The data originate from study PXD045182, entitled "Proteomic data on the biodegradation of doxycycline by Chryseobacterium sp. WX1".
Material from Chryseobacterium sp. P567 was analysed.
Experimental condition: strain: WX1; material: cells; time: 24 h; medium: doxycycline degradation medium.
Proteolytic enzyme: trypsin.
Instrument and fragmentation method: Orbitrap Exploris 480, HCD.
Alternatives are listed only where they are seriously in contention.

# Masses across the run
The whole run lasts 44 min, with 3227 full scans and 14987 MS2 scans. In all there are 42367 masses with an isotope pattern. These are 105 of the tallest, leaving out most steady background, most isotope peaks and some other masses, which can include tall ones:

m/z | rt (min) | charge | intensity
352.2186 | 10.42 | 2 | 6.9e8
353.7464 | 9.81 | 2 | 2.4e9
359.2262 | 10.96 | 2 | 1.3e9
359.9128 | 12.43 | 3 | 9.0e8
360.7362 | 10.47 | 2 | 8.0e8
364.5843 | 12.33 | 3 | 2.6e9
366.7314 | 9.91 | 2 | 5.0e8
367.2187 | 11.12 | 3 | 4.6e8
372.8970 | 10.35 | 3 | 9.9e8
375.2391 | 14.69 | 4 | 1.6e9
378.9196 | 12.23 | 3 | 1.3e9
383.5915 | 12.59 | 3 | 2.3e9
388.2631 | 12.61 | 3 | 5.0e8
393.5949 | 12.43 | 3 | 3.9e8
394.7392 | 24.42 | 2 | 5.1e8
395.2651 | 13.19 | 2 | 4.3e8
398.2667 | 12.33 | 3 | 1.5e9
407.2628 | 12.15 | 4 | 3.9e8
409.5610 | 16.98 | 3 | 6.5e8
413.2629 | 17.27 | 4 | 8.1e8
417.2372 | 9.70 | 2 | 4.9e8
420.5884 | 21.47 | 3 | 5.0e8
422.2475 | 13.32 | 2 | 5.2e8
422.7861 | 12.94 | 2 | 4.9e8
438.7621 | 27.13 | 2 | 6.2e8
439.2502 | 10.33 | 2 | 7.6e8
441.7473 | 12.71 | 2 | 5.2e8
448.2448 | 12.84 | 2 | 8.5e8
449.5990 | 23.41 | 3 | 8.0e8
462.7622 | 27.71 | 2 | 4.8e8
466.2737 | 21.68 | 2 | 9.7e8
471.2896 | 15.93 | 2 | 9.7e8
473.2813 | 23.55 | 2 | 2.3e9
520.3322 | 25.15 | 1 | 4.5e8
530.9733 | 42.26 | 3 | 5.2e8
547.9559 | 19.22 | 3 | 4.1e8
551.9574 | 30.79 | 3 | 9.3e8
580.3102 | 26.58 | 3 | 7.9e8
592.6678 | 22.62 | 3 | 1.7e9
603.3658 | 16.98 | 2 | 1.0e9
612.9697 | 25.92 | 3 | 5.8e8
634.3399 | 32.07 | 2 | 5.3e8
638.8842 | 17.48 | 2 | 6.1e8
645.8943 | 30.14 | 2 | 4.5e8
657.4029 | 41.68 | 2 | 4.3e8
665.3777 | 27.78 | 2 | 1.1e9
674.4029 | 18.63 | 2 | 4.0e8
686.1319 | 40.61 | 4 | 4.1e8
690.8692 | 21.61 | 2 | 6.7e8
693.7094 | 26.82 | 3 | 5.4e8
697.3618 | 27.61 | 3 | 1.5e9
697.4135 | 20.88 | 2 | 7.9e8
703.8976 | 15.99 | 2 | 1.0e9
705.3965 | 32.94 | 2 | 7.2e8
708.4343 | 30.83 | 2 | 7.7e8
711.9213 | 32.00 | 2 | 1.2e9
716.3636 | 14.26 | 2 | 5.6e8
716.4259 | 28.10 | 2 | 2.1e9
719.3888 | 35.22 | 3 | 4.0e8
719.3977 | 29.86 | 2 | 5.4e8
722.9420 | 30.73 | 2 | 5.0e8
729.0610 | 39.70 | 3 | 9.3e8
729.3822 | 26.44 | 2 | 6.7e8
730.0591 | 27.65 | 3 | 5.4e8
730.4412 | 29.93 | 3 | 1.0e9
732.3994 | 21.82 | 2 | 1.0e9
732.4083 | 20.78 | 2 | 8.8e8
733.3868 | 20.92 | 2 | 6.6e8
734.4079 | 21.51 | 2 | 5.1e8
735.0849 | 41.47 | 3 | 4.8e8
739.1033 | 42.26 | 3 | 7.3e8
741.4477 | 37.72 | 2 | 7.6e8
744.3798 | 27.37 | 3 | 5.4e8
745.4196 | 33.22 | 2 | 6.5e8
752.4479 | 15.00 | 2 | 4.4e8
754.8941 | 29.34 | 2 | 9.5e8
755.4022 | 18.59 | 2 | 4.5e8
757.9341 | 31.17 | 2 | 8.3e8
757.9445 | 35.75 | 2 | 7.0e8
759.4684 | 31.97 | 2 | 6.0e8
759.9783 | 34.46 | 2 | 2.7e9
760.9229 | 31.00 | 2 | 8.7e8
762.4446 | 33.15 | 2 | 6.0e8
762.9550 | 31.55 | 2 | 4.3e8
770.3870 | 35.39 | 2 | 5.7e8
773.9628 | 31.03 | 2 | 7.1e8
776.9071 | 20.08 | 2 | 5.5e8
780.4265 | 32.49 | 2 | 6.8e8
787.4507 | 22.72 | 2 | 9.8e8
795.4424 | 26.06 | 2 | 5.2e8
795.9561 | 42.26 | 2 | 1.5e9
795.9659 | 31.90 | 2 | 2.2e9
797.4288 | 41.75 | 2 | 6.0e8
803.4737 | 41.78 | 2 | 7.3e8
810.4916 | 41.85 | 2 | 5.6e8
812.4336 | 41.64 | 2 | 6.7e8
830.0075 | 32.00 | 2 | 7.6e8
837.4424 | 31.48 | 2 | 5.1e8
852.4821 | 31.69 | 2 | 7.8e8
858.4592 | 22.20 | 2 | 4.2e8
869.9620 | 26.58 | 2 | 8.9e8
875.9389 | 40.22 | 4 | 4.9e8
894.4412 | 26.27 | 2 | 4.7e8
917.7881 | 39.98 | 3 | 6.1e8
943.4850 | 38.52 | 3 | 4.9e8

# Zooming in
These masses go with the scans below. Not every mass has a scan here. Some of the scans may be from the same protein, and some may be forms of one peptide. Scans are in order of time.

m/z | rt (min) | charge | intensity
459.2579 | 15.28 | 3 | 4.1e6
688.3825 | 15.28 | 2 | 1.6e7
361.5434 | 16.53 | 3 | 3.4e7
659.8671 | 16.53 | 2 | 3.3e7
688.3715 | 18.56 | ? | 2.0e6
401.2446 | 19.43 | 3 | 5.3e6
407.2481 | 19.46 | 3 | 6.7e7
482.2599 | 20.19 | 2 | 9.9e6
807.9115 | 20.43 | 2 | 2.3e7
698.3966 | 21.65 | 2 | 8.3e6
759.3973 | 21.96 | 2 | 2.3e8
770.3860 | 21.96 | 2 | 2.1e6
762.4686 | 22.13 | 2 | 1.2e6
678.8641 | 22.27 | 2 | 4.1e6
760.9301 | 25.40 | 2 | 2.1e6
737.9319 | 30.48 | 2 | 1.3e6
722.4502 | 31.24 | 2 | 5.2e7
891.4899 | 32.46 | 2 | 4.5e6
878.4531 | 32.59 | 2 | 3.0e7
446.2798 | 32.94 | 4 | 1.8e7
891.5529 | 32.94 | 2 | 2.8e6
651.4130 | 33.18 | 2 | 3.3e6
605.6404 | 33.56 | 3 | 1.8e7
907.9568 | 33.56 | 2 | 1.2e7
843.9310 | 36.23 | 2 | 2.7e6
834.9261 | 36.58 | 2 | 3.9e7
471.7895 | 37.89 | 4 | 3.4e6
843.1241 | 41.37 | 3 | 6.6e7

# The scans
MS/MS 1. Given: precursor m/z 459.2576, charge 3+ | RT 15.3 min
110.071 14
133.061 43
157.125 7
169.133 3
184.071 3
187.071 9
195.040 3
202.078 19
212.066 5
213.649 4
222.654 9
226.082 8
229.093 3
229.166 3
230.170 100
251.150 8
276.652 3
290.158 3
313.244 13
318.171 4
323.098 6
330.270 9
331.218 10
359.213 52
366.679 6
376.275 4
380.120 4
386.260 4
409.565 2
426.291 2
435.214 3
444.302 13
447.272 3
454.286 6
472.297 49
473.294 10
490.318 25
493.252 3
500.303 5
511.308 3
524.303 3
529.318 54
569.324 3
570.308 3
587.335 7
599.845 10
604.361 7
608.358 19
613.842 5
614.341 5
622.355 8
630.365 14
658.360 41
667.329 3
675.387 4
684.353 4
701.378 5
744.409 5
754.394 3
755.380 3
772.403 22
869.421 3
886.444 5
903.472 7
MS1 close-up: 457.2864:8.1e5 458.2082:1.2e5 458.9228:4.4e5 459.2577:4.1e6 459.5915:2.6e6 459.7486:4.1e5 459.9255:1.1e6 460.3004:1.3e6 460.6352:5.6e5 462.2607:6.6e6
Leading candidate: [TMT6plex]-EIGENNK[TMT6plex]N
Assignment confidence: 98%
Alternative assignments: none
Source protein: Cbb3-type cytochrome oxidase assembly protein CcoS (ccoS, A0A411DNZ1, Chryseobacterium indologenes)
Assigned peaks: {"133.061": "y1", "490.318": "y2", "604.361": "y3", "359.213": "b1", "472.297": "b2", "529.318": "b3", "658.360": "b4", "772.403": "b5", "886.444": "b6", "622.355": "b7^2+", "473.294": "y2-NH3", "587.335": "y3-NH3", "701.378": "y4-NH3", "454.286": "b2-H2O", "511.308": "b3-H2O", "754.394": "b5-H2O", "755.380": "b5-NH3", "869.421": "b6-NH3", "613.842": "b7-NH3^2+", "331.218": "a1", "444.302": "a2", "630.365": "a4", "744.409": "a5", "187.071": "internal GE", "229.093": "internal NN", "230.170": "whole tag", "614.341": "b7-NH3^2+ isotope"}

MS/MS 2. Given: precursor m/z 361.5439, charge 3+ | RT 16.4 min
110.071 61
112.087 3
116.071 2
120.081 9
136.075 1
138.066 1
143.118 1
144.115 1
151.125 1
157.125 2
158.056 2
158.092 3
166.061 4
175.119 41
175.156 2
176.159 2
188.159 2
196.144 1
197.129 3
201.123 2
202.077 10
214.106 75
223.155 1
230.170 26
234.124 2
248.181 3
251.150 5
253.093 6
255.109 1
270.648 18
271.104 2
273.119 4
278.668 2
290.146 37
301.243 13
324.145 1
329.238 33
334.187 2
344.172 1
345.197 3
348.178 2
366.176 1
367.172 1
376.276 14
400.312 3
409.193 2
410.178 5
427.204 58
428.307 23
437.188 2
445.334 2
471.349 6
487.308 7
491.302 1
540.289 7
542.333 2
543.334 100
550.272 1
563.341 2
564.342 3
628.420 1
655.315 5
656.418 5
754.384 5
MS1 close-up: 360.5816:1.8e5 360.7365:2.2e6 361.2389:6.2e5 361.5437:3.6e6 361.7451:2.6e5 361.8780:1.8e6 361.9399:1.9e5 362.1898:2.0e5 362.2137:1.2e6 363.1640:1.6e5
Leading candidate: [TMT6plex]-VVDIHDR
Assignment confidence: 99%
Alternative assignments: none
Source protein: Ketoacyl-ACP synthase III (EU348_22060, A0A411DTK9, Chryseobacterium indologenes)
Assigned peaks: {"175.119": "y1", "290.146": "y2", "427.204": "y3", "214.106": "y3^2+", "540.289": "y4", "270.648": "y4^2+", "655.315": "y5", "754.384": "y6", "329.238": "b1", "428.307": "b2", "543.334": "b3", "656.418": "b4", "158.092": "y1-NH3", "273.119": "y2-NH3", "409.193": "y3-H2O", "410.178": "y3-NH3", "301.243": "a1", "400.312": "a2", "628.420": "a4", "223.155": "internal IH-CO", "251.150": "internal IH", "253.093": "internal HD", "366.176": "internal DIH", "110.071": "immonium H", "112.087": "immonium R-NH3", "230.170": "whole tag"}

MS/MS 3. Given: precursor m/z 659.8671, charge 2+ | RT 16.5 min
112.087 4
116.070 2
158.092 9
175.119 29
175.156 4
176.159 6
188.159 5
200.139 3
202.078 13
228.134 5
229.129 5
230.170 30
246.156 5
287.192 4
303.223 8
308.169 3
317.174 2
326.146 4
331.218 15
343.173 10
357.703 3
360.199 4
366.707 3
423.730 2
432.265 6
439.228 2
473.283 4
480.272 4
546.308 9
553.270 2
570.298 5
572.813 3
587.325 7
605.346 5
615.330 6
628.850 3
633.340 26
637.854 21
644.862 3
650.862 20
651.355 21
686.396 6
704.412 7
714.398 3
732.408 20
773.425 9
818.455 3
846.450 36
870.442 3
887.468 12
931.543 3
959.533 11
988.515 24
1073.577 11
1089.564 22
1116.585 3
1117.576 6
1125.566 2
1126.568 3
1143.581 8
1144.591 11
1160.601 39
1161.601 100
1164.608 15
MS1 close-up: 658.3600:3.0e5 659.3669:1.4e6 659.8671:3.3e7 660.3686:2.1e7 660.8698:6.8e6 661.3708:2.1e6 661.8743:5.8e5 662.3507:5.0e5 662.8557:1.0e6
Leading candidate: [TMT6plex]-TTNSVNLNAR
Assignment confidence: 99%
Alternative assignments: none
Source protein: TonB-dependent receptor (EU348_13165, A0A411DP26, Chryseobacterium indologenes)
Assigned peaks: {"175.119": "y1", "246.156": "y2", "360.199": "y3", "473.283": "y4", "587.325": "y5", "686.396": "y6", "773.425": "y7", "887.468": "y8", "988.515": "y9", "331.218": "b1", "432.265": "b2", "546.308": "b3", "633.340": "b4", "732.408": "b5", "846.450": "b6", "959.533": "b7", "1073.577": "b8", "158.092": "y1-NH3", "229.129": "y2-NH3", "343.173": "y3-NH3", "570.298": "y5-NH3", "870.442": "y8-NH3", "615.330": "b4-H2O", "714.398": "b5-H2O", "303.223": "a1", "605.346": "a4", "704.412": "a5", "818.455": "a6", "931.543": "a7", "650.862": "parent-H2O^2+", "651.355": "parent-NH3^2+", "200.139": "internal NL-CO", "228.134": "internal NL", "112.087": "immonium R-NH3", "230.170": "whole tag"}

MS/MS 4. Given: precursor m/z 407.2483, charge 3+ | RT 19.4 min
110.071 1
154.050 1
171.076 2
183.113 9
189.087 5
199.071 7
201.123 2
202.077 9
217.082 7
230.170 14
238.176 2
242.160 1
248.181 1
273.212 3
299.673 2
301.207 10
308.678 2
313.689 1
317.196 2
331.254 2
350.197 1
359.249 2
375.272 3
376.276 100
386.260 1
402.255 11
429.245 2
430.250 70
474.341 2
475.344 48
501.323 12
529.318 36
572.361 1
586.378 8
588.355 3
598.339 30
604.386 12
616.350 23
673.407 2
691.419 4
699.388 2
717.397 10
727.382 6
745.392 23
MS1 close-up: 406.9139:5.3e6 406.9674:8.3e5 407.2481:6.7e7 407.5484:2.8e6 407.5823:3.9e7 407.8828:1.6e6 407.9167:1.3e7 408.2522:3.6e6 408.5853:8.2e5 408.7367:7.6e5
Leading candidate: [TMT6plex]-AEVSEVK[TMT6plex]
Assignment confidence: 90%
Alternative assignments: none
Source protein: Biotin carboxyl carrier protein of acetyl-CoA carboxylase (accB, A0A5R9PQ07, Chryseobacterium indologenes)
Assigned peaks: {"376.276": "y1", "475.344": "y2", "238.176": "y2^2+", "604.386": "y3", "691.419": "y4", "301.207": "b1", "430.250": "b2", "529.318": "b3", "616.350": "b4", "745.392": "b5", "359.249": "y1-NH3", "586.378": "y3-H2O", "673.407": "y4-H2O", "598.339": "b4-H2O", "727.382": "b5-H2O", "273.212": "a1", "402.255": "a2", "501.323": "a3", "588.355": "a4", "717.397": "a5", "189.087": "internal SE-CO", "199.071": "internal SE-H2O", "217.082": "internal SE", "230.170": "whole tag"}

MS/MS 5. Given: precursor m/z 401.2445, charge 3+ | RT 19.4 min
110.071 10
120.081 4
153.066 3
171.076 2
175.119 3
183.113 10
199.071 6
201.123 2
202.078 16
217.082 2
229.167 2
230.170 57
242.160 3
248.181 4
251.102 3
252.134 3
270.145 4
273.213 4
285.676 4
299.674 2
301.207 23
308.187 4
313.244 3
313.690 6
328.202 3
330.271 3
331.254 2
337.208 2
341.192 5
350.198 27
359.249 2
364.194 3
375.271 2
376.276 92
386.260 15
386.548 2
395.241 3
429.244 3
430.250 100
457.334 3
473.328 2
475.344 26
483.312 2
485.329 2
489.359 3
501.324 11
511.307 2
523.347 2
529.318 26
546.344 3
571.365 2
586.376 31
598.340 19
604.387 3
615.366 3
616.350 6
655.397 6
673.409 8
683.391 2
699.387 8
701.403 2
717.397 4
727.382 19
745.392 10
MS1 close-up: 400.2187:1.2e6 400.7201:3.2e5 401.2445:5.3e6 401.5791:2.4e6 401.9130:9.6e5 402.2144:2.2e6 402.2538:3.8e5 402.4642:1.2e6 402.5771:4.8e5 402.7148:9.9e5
Leading candidate: not identified

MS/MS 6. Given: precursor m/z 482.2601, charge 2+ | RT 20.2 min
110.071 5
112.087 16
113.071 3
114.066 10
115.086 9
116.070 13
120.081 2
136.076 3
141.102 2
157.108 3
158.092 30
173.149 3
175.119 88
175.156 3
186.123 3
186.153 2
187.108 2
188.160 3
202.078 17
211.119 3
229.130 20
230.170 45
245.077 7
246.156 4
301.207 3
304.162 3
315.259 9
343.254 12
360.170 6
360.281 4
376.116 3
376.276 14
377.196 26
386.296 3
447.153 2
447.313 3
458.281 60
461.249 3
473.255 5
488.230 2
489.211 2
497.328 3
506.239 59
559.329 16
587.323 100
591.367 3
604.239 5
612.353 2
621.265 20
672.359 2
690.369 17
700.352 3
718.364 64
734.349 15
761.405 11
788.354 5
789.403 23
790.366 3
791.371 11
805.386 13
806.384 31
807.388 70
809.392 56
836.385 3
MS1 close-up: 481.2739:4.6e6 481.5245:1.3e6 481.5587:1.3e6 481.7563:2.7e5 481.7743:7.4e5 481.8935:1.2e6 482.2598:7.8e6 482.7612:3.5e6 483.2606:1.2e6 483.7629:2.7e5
Leading candidate: unidentified

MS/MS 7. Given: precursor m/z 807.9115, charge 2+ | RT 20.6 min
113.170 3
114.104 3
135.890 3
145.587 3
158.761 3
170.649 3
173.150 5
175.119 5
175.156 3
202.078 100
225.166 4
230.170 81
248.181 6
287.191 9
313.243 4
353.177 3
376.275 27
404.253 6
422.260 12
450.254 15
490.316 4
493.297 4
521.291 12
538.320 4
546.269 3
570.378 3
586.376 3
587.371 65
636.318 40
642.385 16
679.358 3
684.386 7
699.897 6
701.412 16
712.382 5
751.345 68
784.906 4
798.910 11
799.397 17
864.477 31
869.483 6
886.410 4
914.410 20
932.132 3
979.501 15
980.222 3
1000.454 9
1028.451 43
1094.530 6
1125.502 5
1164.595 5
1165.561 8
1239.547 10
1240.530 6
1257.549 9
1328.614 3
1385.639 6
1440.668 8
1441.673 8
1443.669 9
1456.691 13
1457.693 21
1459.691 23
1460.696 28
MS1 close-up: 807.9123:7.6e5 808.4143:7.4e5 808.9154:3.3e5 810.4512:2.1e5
Leading candidate: [TMT6plex]-GYADDYNPNK[TMT6plex]
Assignment confidence: 99%
Alternative assignments: none
Source protein: Alpha-2-macroglobulin domain-containing protein (EU348_02905, A0A411DIF3, Chryseobacterium indologenes)
Assigned peaks: {"376.275": "y1", "490.316": "y2", "587.371": "y3", "701.412": "y4", "864.477": "y5", "979.501": "y6", "1094.530": "y7", "1165.561": "y8", "287.191": "b1", "450.254": "b2", "521.291": "b3", "636.318": "b4", "751.345": "b5", "914.410": "b6", "1028.451": "b7", "1125.502": "b8", "1239.547": "b9", "684.386": "y4-NH3", "422.260": "a2", "493.297": "a3", "886.410": "a6", "1000.454": "a7", "798.910": "parent-H2O^2+", "799.397": "parent-NH3^2+", "230.170": "whole tag"}

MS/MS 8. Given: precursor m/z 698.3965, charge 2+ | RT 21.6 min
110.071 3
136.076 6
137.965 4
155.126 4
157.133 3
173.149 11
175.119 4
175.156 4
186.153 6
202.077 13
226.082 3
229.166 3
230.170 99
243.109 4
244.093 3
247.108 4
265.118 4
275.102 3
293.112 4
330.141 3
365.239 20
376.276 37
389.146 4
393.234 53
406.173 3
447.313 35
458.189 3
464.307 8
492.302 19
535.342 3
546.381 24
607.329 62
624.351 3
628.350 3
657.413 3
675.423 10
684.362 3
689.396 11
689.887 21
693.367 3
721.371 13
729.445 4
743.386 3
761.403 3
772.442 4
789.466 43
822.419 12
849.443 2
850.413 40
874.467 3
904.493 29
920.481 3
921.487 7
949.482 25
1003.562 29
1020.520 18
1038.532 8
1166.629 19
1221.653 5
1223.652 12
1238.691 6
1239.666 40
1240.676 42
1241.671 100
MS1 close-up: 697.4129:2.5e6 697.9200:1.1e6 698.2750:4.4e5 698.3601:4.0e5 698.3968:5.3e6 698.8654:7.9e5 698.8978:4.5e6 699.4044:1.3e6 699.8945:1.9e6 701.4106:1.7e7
Leading candidate: [TMT6plex]-YVDNEVAK[TMT6plex]
Assignment confidence: 99%
Alternative assignments: none
Source protein: Alpha-2-macroglobulin domain-containing protein (EU348_02905, A0A411DIF3, Chryseobacterium indologenes)
Assigned peaks: {"376.276": "y1", "447.313": "y2", "546.381": "y3", "675.423": "y4", "789.466": "y5", "904.493": "y6", "1003.562": "y7", "393.234": "b1", "492.302": "b2", "607.329": "b3", "721.371": "b4", "850.413": "b5", "949.482": "b6", "1020.520": "b7", "657.413": "y4-H2O", "772.442": "y5-NH3", "365.239": "a1", "464.307": "a2", "822.419": "a5", "921.487": "a6", "689.396": "parent-H2O^2+", "689.887": "parent-NH3^2+", "226.082": "internal NE-H2O", "244.093": "internal NE", "458.189": "internal VDNE", "136.076": "immonium Y", "230.170": "whole tag"}

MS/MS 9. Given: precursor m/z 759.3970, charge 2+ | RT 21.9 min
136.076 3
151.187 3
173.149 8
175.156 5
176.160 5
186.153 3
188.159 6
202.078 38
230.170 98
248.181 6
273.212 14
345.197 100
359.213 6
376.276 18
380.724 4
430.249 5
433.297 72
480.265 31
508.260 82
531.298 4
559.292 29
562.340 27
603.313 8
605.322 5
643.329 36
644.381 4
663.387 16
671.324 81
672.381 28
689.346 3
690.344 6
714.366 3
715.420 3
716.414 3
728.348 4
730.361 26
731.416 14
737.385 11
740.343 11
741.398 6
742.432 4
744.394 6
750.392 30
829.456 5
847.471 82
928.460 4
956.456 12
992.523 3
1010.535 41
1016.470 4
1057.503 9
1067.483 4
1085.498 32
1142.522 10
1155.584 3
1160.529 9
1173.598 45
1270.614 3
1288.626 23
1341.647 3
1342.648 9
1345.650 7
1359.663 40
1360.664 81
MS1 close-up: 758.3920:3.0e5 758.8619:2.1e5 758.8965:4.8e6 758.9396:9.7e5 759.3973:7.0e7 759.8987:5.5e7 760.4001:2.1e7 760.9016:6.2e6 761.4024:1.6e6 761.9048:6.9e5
Leading candidate: [TMT6plex]-DYYSPTEGK[TMT6plex]
Assignment confidence: 99%
Alternative assignments: none
Source protein: Polysaccharide deacetylase (AOB46_20280, A0A0N1KRF7, Chryseobacterium indologenes)
Assigned peaks: {"376.276": "y1", "433.297": "y2", "562.340": "y3", "663.387": "y4", "380.724": "y5^2+", "847.471": "y6", "1010.535": "y7", "1173.598": "y8", "345.197": "b1", "508.260": "b2", "671.324": "b3", "956.456": "b6", "1085.498": "b7", "1142.522": "b8", "742.432": "y5-H2O", "829.456": "y6-H2O", "992.523": "y7-H2O", "1155.584": "y8-H2O", "740.343": "b4-H2O", "1067.483": "b7-H2O", "480.265": "a2", "643.329": "a3", "928.460": "a6", "1057.503": "a7", "750.392": "parent-H2O^2+", "136.076": "immonium Y", "230.170": "whole tag"}

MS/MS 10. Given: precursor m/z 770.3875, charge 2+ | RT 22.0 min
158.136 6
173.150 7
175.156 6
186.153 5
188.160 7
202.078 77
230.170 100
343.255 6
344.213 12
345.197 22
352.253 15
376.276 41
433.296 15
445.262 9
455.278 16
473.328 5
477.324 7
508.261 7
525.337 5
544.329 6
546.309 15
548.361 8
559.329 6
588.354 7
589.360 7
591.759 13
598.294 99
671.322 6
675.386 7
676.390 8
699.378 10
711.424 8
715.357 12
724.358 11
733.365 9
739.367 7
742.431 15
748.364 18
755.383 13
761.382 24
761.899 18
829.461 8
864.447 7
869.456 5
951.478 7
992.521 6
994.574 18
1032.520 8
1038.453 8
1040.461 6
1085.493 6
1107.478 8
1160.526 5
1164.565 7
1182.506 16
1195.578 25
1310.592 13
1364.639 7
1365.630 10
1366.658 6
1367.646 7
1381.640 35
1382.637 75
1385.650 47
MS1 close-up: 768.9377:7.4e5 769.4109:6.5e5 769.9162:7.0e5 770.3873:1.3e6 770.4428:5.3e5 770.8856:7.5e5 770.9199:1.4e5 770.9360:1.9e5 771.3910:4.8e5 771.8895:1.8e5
Relative to scan 9, this peptide measures about 21.98 Da heavier. The peaks in common include that scan's b1, b2, b3, y1 and y2. Moved by the same mass: that scan's b7 to 1107.478, y6 to 869.456, y7 to 1032.520, y8 to 1195.578.
Leading candidate: [TMT6plex]-DYYSPTEGK[TMT6plex] with a sodium ion in place of a proton (+21.982 Da) (unlocalised)
Assignment confidence: 90%
Alternative assignments: none
Source protein: Polysaccharide deacetylase (AOB46_20280, A0A0N1KRF7, Chryseobacterium indologenes)
Assigned peaks: {"376.276": "y1", "433.296": "y2", "869.456": "y6", "1032.520": "y7", "1195.578": "y8", "598.294": "y8^2+", "345.197": "b1", "508.261": "b2", "671.322": "b3", "1107.478": "b7", "761.382": "parent-H2O^2+", "230.170": "whole tag"}

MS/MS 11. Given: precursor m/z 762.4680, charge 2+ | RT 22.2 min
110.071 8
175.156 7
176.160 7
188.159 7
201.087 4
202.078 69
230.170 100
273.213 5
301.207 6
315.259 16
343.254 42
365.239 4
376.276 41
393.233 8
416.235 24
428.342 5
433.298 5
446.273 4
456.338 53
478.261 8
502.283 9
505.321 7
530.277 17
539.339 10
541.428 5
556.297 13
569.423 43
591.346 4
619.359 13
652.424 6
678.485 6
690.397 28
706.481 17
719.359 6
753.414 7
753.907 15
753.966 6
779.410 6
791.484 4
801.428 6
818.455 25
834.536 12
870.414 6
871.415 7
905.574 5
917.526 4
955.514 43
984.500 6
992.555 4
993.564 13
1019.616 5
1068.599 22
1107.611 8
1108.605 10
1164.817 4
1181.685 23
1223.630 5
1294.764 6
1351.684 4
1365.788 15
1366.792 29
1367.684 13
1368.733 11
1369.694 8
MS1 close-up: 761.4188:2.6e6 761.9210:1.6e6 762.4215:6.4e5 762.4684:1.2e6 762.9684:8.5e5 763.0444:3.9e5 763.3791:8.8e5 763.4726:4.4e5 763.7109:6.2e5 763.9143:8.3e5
Leading candidate: [TMT6plex]-IIIHQANEK[TMT6plex]
Assignment confidence: 99%
Alternative assignments: none
Source protein: Ketoacyl-ACP synthase III (EU348_22060, A0A411DTK9, Chryseobacterium indologenes)
Assigned peaks: {"376.276": "y1", "505.321": "y2", "619.359": "y3", "690.397": "y4", "818.455": "y5", "955.514": "y6", "478.261": "y6^2+", "1068.599": "y7", "1181.685": "y8", "591.346": "y8^2+", "343.254": "b1", "456.338": "b2", "569.423": "b3", "706.481": "b4", "834.536": "b5", "905.574": "b6", "1019.616": "b7", "801.428": "y5-NH3", "315.259": "a1", "428.342": "a2", "541.428": "a3", "678.485": "a4", "110.071": "immonium H", "230.170": "whole tag"}

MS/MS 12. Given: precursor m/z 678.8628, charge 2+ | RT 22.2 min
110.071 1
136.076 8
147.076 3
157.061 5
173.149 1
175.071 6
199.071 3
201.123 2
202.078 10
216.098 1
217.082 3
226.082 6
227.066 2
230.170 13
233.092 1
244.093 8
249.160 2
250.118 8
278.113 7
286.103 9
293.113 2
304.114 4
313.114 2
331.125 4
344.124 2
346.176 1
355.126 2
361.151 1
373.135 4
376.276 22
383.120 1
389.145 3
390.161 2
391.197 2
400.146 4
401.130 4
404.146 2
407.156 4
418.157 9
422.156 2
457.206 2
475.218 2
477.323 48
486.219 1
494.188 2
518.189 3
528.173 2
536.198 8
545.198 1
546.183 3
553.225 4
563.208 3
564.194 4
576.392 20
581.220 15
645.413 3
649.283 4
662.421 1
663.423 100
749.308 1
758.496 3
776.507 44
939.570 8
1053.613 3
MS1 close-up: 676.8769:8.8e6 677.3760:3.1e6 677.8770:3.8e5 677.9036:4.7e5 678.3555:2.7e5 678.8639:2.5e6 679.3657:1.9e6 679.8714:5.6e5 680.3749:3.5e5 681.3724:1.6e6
Leading candidate: SSENYISVTK[TMT6plex]
Assignment confidence: 80%
Alternative assignments: SSENYLSVTK[TMT6plex] (prob. 15%)
Source protein: Alpha-2-macroglobulin domain-containing protein (EU348_02905, A0A411DIF3, Chryseobacterium indologenes)
Assigned peaks, assuming the first: {"376.276": "y1", "477.323": "y2", "576.392": "y3", "663.423": "y4", "776.507": "y5", "939.570": "y6", "1053.613": "y7", "175.071": "b2", "304.114": "b3", "418.157": "b4", "581.220": "b5", "645.413": "y4-H2O", "758.496": "y5-H2O", "157.061": "b2-H2O", "286.103": "b3-H2O", "400.146": "b4-H2O", "401.130": "b4-NH3", "563.208": "b5-H2O", "564.194": "b5-NH3", "147.076": "a2", "390.161": "a4", "553.225": "a5", "199.071": "internal SE-H2O", "201.123": "internal IS", "216.098": "internal EN-CO", "217.082": "internal SE", "226.082": "internal EN-H2O", "244.093": "internal EN", "250.118": "internal NY-CO", "278.113": "internal NY", "313.114": "internal SEN-H2O", "331.125": "internal SEN", "389.145": "internal ENY-H2O", "391.197": "internal NYI", "407.156": "internal ENY", "494.188": "internal SENY", "136.076": "immonium Y", "230.170": "whole tag"}

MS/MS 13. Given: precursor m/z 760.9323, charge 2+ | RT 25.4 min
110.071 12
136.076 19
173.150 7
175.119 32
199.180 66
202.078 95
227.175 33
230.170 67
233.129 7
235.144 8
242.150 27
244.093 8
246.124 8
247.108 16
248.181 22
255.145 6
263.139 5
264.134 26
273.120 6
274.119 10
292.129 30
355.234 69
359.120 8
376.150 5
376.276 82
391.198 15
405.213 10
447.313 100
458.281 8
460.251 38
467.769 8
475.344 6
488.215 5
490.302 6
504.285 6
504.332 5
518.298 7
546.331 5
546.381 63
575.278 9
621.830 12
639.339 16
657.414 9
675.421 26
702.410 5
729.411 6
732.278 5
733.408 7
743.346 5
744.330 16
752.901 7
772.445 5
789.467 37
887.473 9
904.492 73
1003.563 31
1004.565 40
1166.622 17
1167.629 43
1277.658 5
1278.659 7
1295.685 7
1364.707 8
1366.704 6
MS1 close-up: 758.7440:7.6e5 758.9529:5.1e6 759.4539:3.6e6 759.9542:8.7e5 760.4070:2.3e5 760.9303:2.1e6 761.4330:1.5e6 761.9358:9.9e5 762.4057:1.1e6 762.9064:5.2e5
Against scan 8, this peptide measures about 125.07 Da heavier. Shared peaks include that scan's y1, y2, y3, y4, y5, y6 and y7. Moved by the same mass: scan 8's b1 to 518.298 (b4 here).
Leading candidate: LIQYVDNEVAK[TMT6plex]
Assignment confidence: 99%
Alternative assignments: none
Source protein: Alpha-2-macroglobulin domain-containing protein (EU348_02905, A0A411DIF3, Chryseobacterium indologenes)
Assigned peaks: {"376.276": "y1", "447.313": "y2", "546.381": "y3", "675.421": "y4", "789.467": "y5", "904.492": "y6", "1003.563": "y7", "1166.622": "y8", "227.175": "b2", "355.234": "b3", "518.298": "b4", "657.414": "y4-H2O", "772.445": "y5-NH3", "887.473": "y6-NH3", "1277.658": "y9-NH3", "199.180": "a2", "490.302": "a4", "235.144": "internal YV-CO", "242.150": "internal IQ", "244.093": "internal NE", "263.139": "internal YV", "264.134": "internal QY-CO", "292.129": "internal QY", "359.120": "internal DNE", "391.198": "internal QYV", "405.213": "internal IQY", "504.285": "internal IQYV", "136.076": "immonium Y", "230.170": "whole tag", "1278.659": "y9-NH3 isotope"}

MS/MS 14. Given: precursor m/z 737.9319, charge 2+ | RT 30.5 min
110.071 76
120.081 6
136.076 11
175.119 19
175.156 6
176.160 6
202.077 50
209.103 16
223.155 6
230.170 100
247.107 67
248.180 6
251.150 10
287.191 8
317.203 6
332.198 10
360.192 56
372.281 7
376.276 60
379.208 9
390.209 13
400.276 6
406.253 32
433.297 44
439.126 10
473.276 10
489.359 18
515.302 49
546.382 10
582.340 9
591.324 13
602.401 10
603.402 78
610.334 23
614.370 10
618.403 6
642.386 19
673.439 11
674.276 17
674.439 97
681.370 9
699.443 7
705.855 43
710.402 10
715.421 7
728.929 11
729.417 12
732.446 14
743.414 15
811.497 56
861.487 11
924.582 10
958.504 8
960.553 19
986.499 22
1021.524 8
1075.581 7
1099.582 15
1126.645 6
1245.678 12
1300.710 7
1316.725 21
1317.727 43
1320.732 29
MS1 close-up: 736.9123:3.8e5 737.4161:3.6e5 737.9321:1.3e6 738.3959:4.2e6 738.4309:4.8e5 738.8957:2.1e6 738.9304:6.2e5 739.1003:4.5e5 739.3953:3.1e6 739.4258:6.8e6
Leading candidate: [TMT6plex]-GLDVENELK[TMT6plex]
Assignment confidence: 99%
Alternative assignments: none
Source protein: Imidazolonepropionase (AOB46_19140, A0A0N0ZV23, Chryseobacterium indologenes)
Assigned peaks: {"376.276": "y1", "489.359": "y2", "618.403": "y3", "732.446": "y4", "861.487": "y5", "960.553": "y6", "1075.581": "y7", "287.191": "b1", "400.276": "b2", "515.302": "b3", "614.370": "b4", "743.414": "b5", "986.499": "b7", "1099.582": "b8", "715.421": "y4-NH3", "372.281": "a2", "958.504": "a7", "728.929": "parent-H2O^2+", "729.417": "parent-NH3^2+", "230.170": "whole tag"}

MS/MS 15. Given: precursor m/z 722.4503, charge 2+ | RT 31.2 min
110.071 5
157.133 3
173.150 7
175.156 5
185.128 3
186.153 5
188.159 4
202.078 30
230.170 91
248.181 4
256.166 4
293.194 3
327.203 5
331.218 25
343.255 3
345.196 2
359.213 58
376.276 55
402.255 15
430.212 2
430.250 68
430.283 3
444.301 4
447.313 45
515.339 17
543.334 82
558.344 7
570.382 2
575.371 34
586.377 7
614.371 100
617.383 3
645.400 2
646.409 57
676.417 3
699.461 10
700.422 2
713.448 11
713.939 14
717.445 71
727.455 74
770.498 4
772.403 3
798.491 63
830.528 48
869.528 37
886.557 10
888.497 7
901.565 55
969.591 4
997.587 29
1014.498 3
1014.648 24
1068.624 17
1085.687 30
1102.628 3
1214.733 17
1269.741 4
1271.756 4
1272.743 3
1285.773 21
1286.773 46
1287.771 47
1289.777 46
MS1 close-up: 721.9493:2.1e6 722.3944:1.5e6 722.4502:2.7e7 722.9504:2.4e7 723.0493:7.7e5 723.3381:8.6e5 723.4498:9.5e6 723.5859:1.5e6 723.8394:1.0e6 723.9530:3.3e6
Leading candidate: [TMT6plex]-EALALAAQAK[TMT6plex]
Assignment confidence: 75%
Alternative assignments: [TMT6plex]-EAIAIAAQAK[TMT6plex] (prob. 25%)
Source protein: Alpha-2-macroglobulin domain-containing protein (EU348_02905, A0A411DIF3, Chryseobacterium indologenes)
Assigned peaks, assuming the first: {"376.276": "y1", "447.313": "y2", "575.371": "y3", "646.409": "y4", "717.445": "y5", "830.528": "y6", "901.565": "y7", "1014.648": "y8", "1085.687": "y9", "359.213": "b1", "430.250": "b2", "543.334": "b3", "614.371": "b4", "727.455": "b5", "798.491": "b6", "869.528": "b7", "997.587": "b8", "1068.624": "b9", "430.283": "y2-NH3", "558.344": "y3-NH3", "700.422": "y5-NH3", "331.218": "a1", "402.255": "a2", "515.339": "a3", "586.377": "a4", "699.461": "a5", "770.498": "a6", "969.591": "a8", "713.448": "parent-H2O^2+", "713.939": "parent-NH3^2+", "157.133": "internal AL-CO", "185.128": "internal AL", "256.166": "internal ALA", "327.203": "internal ALAA", "230.170": "whole tag"}

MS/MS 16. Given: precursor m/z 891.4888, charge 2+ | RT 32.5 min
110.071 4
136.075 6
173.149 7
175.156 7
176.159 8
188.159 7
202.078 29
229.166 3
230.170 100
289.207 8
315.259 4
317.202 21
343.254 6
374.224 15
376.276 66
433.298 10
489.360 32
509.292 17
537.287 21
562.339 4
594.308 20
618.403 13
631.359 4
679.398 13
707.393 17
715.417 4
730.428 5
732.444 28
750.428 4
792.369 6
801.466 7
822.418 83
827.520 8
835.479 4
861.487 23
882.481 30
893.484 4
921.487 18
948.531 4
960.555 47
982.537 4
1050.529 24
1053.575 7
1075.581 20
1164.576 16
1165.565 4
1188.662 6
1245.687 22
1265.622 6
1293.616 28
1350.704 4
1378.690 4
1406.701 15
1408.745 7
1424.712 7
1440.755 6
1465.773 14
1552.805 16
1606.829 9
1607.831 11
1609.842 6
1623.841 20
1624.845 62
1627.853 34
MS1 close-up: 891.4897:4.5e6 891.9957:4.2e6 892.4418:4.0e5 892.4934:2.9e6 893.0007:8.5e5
Against scan 14, the neutral mass is about 307.11 Da heavier. Recurring here: that scan's y1, y2, y3, y4, y5, y6 and y7. Moved by the same mass: scan 14's b1 to 594.308 (b4 here), b2 to 707.393 (b5 here), b3 to 822.418 (b6 here), b4 to 921.487 (b7 here), b5 to 1050.529 (b8 here).
Leading candidate: [TMT6plex]-SGYGLDVENELK[TMT6plex]
Assignment confidence: 99%
Alternative assignments: none
Source protein: Imidazolonepropionase (AOB46_19140, A0A0N0ZV23, Chryseobacterium indologenes)
Assigned peaks: {"376.276": "y1", "489.360": "y2", "618.403": "y3", "732.444": "y4", "861.487": "y5", "960.555": "y6", "1075.581": "y7", "1188.662": "y8", "1245.687": "y9", "1408.745": "y10", "1465.773": "y11", "317.202": "b1", "374.224": "b2", "537.287": "b3", "594.308": "b4", "707.393": "b5", "822.418": "b6", "921.487": "b7", "1050.529": "b8", "1164.576": "b9", "1293.616": "b10", "1406.701": "b11", "715.417": "y4-NH3", "289.207": "a1", "509.292": "a3", "679.398": "a5", "1265.622": "a10", "882.481": "parent-H2O^2+", "136.075": "immonium Y", "230.170": "whole tag"}
Probably mixed in: [TMT6plex]-LGSGSVAFSSVEGK[TMT6plex], 2+, precursor 892.00. Ions: y2 433.298, y3 562.339, b5 631.359, b6 730.428, b7 801.466, b8 948.531, y7 982.537, y8 1053.575, b12 1350.704, y13 1440.755

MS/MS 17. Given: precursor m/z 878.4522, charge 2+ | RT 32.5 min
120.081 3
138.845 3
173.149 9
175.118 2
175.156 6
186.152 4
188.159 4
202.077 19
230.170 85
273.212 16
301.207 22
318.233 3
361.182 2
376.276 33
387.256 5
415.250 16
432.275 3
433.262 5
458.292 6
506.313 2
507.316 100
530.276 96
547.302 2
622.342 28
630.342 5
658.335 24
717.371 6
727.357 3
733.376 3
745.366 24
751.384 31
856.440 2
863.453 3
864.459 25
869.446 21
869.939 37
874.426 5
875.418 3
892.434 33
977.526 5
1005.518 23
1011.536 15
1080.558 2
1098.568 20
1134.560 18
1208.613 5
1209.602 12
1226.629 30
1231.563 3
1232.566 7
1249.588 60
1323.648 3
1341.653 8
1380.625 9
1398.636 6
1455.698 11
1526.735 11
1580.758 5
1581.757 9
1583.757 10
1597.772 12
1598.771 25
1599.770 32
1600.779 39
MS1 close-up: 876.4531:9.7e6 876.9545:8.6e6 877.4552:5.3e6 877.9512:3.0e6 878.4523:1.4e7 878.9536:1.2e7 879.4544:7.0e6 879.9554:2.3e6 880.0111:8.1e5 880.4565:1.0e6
Leading candidate: [TMT6plex]-ANDQSFIEDMK[TMT6plex]
Assignment confidence: 99%
Alternative assignments: none
Source protein: Alpha-2-macroglobulin domain-containing protein (EU348_02905, A0A411DIF3, Chryseobacterium indologenes)
Assigned peaks: {"376.276": "y1", "507.316": "y2", "622.342": "y3", "751.384": "y4", "1011.536": "y6", "1098.568": "y7", "1226.629": "y8", "1341.653": "y9", "1455.698": "y10", "301.207": "b1", "415.250": "b2", "530.276": "b3", "658.335": "b4", "745.366": "b5", "892.434": "b6", "1005.518": "b7", "1134.560": "b8", "1249.588": "b9", "1380.625": "b10", "733.376": "y4-H2O", "1080.558": "y7-H2O", "1208.613": "y8-H2O", "1209.602": "y8-NH3", "1323.648": "y9-H2O", "727.357": "b5-H2O", "874.426": "b6-H2O", "1232.566": "b9-NH3", "273.212": "a1", "387.256": "a2", "630.342": "a4", "717.371": "a5", "977.526": "a7", "869.446": "parent-H2O^2+", "869.939": "parent-NH3^2+", "120.081": "immonium F", "230.170": "whole tag"}

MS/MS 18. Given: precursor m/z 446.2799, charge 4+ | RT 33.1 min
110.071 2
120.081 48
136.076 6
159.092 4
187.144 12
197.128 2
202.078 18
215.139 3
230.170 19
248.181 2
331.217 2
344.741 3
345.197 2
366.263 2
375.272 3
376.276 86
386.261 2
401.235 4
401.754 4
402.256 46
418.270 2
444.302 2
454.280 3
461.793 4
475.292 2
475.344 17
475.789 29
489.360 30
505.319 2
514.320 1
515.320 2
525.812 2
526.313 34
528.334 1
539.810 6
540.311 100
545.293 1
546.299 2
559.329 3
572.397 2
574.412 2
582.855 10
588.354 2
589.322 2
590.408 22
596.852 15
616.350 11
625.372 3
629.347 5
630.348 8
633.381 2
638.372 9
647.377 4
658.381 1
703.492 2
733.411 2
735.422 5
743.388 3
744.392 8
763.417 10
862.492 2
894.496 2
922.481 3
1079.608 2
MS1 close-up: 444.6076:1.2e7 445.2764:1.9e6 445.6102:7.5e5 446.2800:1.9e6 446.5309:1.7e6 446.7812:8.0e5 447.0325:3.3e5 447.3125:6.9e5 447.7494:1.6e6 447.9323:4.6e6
Leading candidate: [TMT6plex]-TK[TMT6plex]DFEITIK[TMT6plex]
Assignment confidence: 99%
Alternative assignments: none
Source protein: Biotin carboxyl carrier protein of acetyl-CoA carboxylase (accB, A0A5R9PQ07, Chryseobacterium indologenes)
Assigned peaks: {"376.276": "y1", "489.360": "y2", "590.408": "y3", "703.492": "y4", "331.217": "b1", "344.741": "b2^2+", "402.256": "b3^2+", "475.789": "b4^2+", "1079.608": "b5", "540.311": "b5^2+", "596.852": "b6^2+", "647.377": "b7^2+", "572.397": "y3-H2O", "638.372": "b7-H2O^2+", "187.144": "internal IT-CO", "197.128": "internal IT-H2O", "215.139": "internal IT", "120.081": "immonium F", "230.170": "whole tag"}

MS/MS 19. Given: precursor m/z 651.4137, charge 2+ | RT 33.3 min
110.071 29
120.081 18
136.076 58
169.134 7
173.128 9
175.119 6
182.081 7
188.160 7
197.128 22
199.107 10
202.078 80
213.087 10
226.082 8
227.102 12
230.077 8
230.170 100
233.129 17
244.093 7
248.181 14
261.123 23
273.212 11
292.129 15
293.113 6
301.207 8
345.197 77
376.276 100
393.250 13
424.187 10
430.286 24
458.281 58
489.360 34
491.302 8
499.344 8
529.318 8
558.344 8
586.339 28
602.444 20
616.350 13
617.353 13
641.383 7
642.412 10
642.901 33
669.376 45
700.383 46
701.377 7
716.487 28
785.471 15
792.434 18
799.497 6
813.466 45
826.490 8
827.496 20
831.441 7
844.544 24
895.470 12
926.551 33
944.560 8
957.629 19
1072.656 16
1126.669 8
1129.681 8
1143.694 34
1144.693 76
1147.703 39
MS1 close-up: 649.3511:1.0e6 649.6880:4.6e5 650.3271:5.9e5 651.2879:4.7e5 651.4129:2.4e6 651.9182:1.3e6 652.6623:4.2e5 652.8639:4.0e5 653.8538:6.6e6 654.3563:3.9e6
Leading candidate: [TMT6plex]-DIQNLIK[TMT6plex]
Assignment confidence: 99%
Alternative assignments: none
Source protein: Biotin carboxyl carrier protein of acetyl-CoA carboxylase (accB, A0A5R9PQ07, Chryseobacterium indologenes)
Assigned peaks: {"376.276": "y1", "489.360": "y2", "602.444": "y3", "716.487": "y4", "844.544": "y5", "957.629": "y6", "345.197": "b1", "458.281": "b2", "586.339": "b3", "700.383": "b4", "813.466": "b5", "926.551": "b6", "430.286": "a2", "558.344": "a3", "785.471": "a5", "642.412": "parent-H2O^2+", "642.901": "parent-NH3^2+", "230.170": "whole tag"}

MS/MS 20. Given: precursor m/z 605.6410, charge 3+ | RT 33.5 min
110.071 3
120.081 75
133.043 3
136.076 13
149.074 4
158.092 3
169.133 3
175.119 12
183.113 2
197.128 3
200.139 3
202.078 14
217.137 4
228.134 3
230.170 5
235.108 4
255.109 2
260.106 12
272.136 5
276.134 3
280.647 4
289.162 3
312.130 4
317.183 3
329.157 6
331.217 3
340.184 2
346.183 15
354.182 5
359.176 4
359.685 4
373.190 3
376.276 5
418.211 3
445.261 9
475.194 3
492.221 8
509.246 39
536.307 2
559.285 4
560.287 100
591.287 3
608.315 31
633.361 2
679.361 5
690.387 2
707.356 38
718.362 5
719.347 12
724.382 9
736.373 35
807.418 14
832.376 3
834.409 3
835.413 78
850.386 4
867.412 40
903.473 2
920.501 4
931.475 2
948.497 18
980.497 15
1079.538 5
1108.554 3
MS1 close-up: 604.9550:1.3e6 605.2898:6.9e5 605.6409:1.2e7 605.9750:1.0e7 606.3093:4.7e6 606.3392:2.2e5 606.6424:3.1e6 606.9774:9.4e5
Leading candidate: [TMT6plex]-TNDFQIMQVYGNR
Assignment confidence: 99%
Alternative assignments: none
Source protein: Alpha-2-macroglobulin domain-containing protein (EU348_02905, A0A411DIF3, Chryseobacterium indologenes)
Assigned peaks: {"175.119": "y1", "289.162": "y2", "346.183": "y3", "509.246": "y4", "608.315": "y5", "736.373": "y6", "867.412": "y7", "980.497": "y8", "1108.554": "y9", "331.217": "b1", "445.261": "b2", "560.287": "b3", "707.356": "b4", "835.413": "b5", "948.497": "b6", "1079.538": "b7", "158.092": "y1-NH3", "272.136": "y2-NH3", "329.157": "y3-NH3", "492.221": "y4-NH3", "591.287": "y5-NH3", "719.347": "y6-NH3", "850.386": "y7-NH3", "931.475": "b6-NH3", "679.361": "a4", "807.418": "a5", "920.501": "a6", "200.139": "internal QV-CO", "228.134": "internal QV", "260.106": "internal MQ", "276.134": "internal FQ", "359.176": "internal MQV", "373.190": "internal QIM", "120.081": "immonium F", "136.076": "immonium Y", "230.170": "whole tag"}

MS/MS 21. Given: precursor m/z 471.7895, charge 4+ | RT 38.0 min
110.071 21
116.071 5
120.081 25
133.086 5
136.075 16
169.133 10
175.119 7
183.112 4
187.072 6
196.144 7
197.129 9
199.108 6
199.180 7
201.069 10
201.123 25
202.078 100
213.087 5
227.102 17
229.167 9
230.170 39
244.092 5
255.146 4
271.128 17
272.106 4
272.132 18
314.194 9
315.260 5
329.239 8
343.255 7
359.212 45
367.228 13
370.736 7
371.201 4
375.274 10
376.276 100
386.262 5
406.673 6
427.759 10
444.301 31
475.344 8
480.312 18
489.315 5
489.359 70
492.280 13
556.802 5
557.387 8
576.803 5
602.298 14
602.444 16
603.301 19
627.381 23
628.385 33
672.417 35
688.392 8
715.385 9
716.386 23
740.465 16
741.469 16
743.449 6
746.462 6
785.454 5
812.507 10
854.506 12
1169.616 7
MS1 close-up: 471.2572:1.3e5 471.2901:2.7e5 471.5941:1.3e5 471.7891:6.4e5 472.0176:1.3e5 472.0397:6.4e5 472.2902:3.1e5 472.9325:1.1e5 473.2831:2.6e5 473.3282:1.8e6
Leading candidate: [TMT6plex]-HIFLNEEGILLK[TMT6plex]
Assignment confidence: 99%
Alternative assignments: none
Source protein: Ketoacyl-ACP synthase III (EU348_22060, A0A411DTK9, Chryseobacterium indologenes)
Assigned peaks: {"376.276": "y1", "489.359": "y2", "602.444": "y3", "367.228": "b1", "480.312": "b2", "627.381": "b3", "314.194": "b3^2+", "740.465": "b4", "370.736": "b4^2+", "854.506": "b5", "427.759": "b5^2+", "492.280": "b6^2+", "556.802": "b7^2+", "1169.616": "b8", "576.803": "b8-NH3^2+", "110.071": "immonium H", "120.081": "immonium F", "230.170": "whole tag"}

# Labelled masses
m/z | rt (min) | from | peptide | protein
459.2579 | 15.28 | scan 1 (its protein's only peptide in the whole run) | [TMT6plex]-EIGENNK[TMT6plex]N | ccoS (rests on one peptide)
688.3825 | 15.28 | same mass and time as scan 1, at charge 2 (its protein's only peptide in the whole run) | [TMT6plex]-EIGENNK[TMT6plex]N | ccoS (rests on one peptide)
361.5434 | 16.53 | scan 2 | [TMT6plex]-VVDIHDR | Ketoacyl-ACP synthase III (A0A411DTK9)
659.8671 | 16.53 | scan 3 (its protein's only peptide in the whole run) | [TMT6plex]-TTNSVNLNAR | TonB-dependent receptor (A0A411DP26) (rests on one peptide)
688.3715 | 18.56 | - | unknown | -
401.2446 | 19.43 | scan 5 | unknown | -
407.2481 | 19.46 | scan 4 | [TMT6plex]-AEVSEVK[TMT6plex] | accB
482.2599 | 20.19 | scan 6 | unknown | -
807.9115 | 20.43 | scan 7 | [TMT6plex]-GYADDYNPNK[TMT6plex] | Alpha-2-macroglobulin domain-containing protein (A0A411DIF3)
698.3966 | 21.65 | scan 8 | [TMT6plex]-YVDNEVAK[TMT6plex] | Alpha-2-macroglobulin domain-containing protein (A0A411DIF3)
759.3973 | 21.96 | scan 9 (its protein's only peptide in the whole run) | [TMT6plex]-DYYSPTEGK[TMT6plex] | Polysaccharide deacetylase (A0A0N1KRF7) (rests on one peptide)
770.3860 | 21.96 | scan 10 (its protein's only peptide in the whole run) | [TMT6plex]-DYYSPTEGK[TMT6plex] with a sodium ion in place of a proton (+21.982 Da) (unlocalised) | Polysaccharide deacetylase (A0A0N1KRF7) (rests on one peptide)
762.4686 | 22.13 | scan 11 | [TMT6plex]-IIIHQANEK[TMT6plex] | Ketoacyl-ACP synthase III (A0A411DTK9)
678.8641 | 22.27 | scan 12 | SSENYISVTK[TMT6plex] (I or L uncertain) | Alpha-2-macroglobulin domain-containing protein (A0A411DIF3)
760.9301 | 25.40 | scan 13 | LIQYVDNEVAK[TMT6plex] | Alpha-2-macroglobulin domain-containing protein (A0A411DIF3)
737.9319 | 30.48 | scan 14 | [TMT6plex]-GLDVENELK[TMT6plex] | Imidazolonepropionase (A0A0N0ZV23)
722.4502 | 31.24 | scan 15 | [TMT6plex]-EALALAAQAK[TMT6plex] (I or L uncertain) | Alpha-2-macroglobulin domain-containing protein (A0A411DIF3)
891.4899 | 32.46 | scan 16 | [TMT6plex]-SGYGLDVENELK[TMT6plex] | Imidazolonepropionase (A0A0N0ZV23)
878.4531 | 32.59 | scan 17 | [TMT6plex]-ANDQSFIEDMK[TMT6plex] | Alpha-2-macroglobulin domain-containing protein (A0A411DIF3)
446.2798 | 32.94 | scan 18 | [TMT6plex]-TK[TMT6plex]DFEITIK[TMT6plex] | accB
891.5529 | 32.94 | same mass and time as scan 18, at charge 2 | [TMT6plex]-TK[TMT6plex]DFEITIK[TMT6plex] | accB
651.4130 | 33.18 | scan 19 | [TMT6plex]-DIQNLIK[TMT6plex] | accB
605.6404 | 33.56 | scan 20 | [TMT6plex]-TNDFQIMQVYGNR | Alpha-2-macroglobulin domain-containing protein (A0A411DIF3)
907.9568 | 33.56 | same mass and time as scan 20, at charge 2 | [TMT6plex]-TNDFQIMQVYGNR | Alpha-2-macroglobulin domain-containing protein (A0A411DIF3)
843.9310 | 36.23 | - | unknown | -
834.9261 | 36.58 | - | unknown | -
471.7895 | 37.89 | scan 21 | [TMT6plex]-HIFLNEEGILLK[TMT6plex] | Ketoacyl-ACP synthase III (A0A411DTK9)
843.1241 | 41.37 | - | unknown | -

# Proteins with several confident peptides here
- Scans 2, 11 and 21: 3 peptides of Ketoacyl-ACP synthase III (EU348_22060, A0A411DTK9, Chryseobacterium indologenes). These scans cover residues 25-36, 168-174 and 267-275 of its 353 residues.
- Scans 4, 18 and 19: 3 peptides of Biotin carboxyl carrier protein of acetyl-CoA carboxylase (accB, A0A5R9PQ07, Chryseobacterium indologenes). These scans cover residues 5-11, 16-22 and 25-33 of its 160 residues.
- Scans 7, 8, 12, 13, 15, 17 and 20: 7 peptides of Alpha-2-macroglobulin domain-containing protein (EU348_02905, A0A411DIF3, Chryseobacterium indologenes). These scans cover residues 294-303, 522-544, 1588-1598, 1722-1732 and 1834-1843 of its 1977 residues.
- Scans 14 and 16: 2 peptides of Imidazolonepropionase (AOB46_19140, A0A0N0ZV23, Chryseobacterium indologenes). These scans cover residues 147-158 of its 408 residues.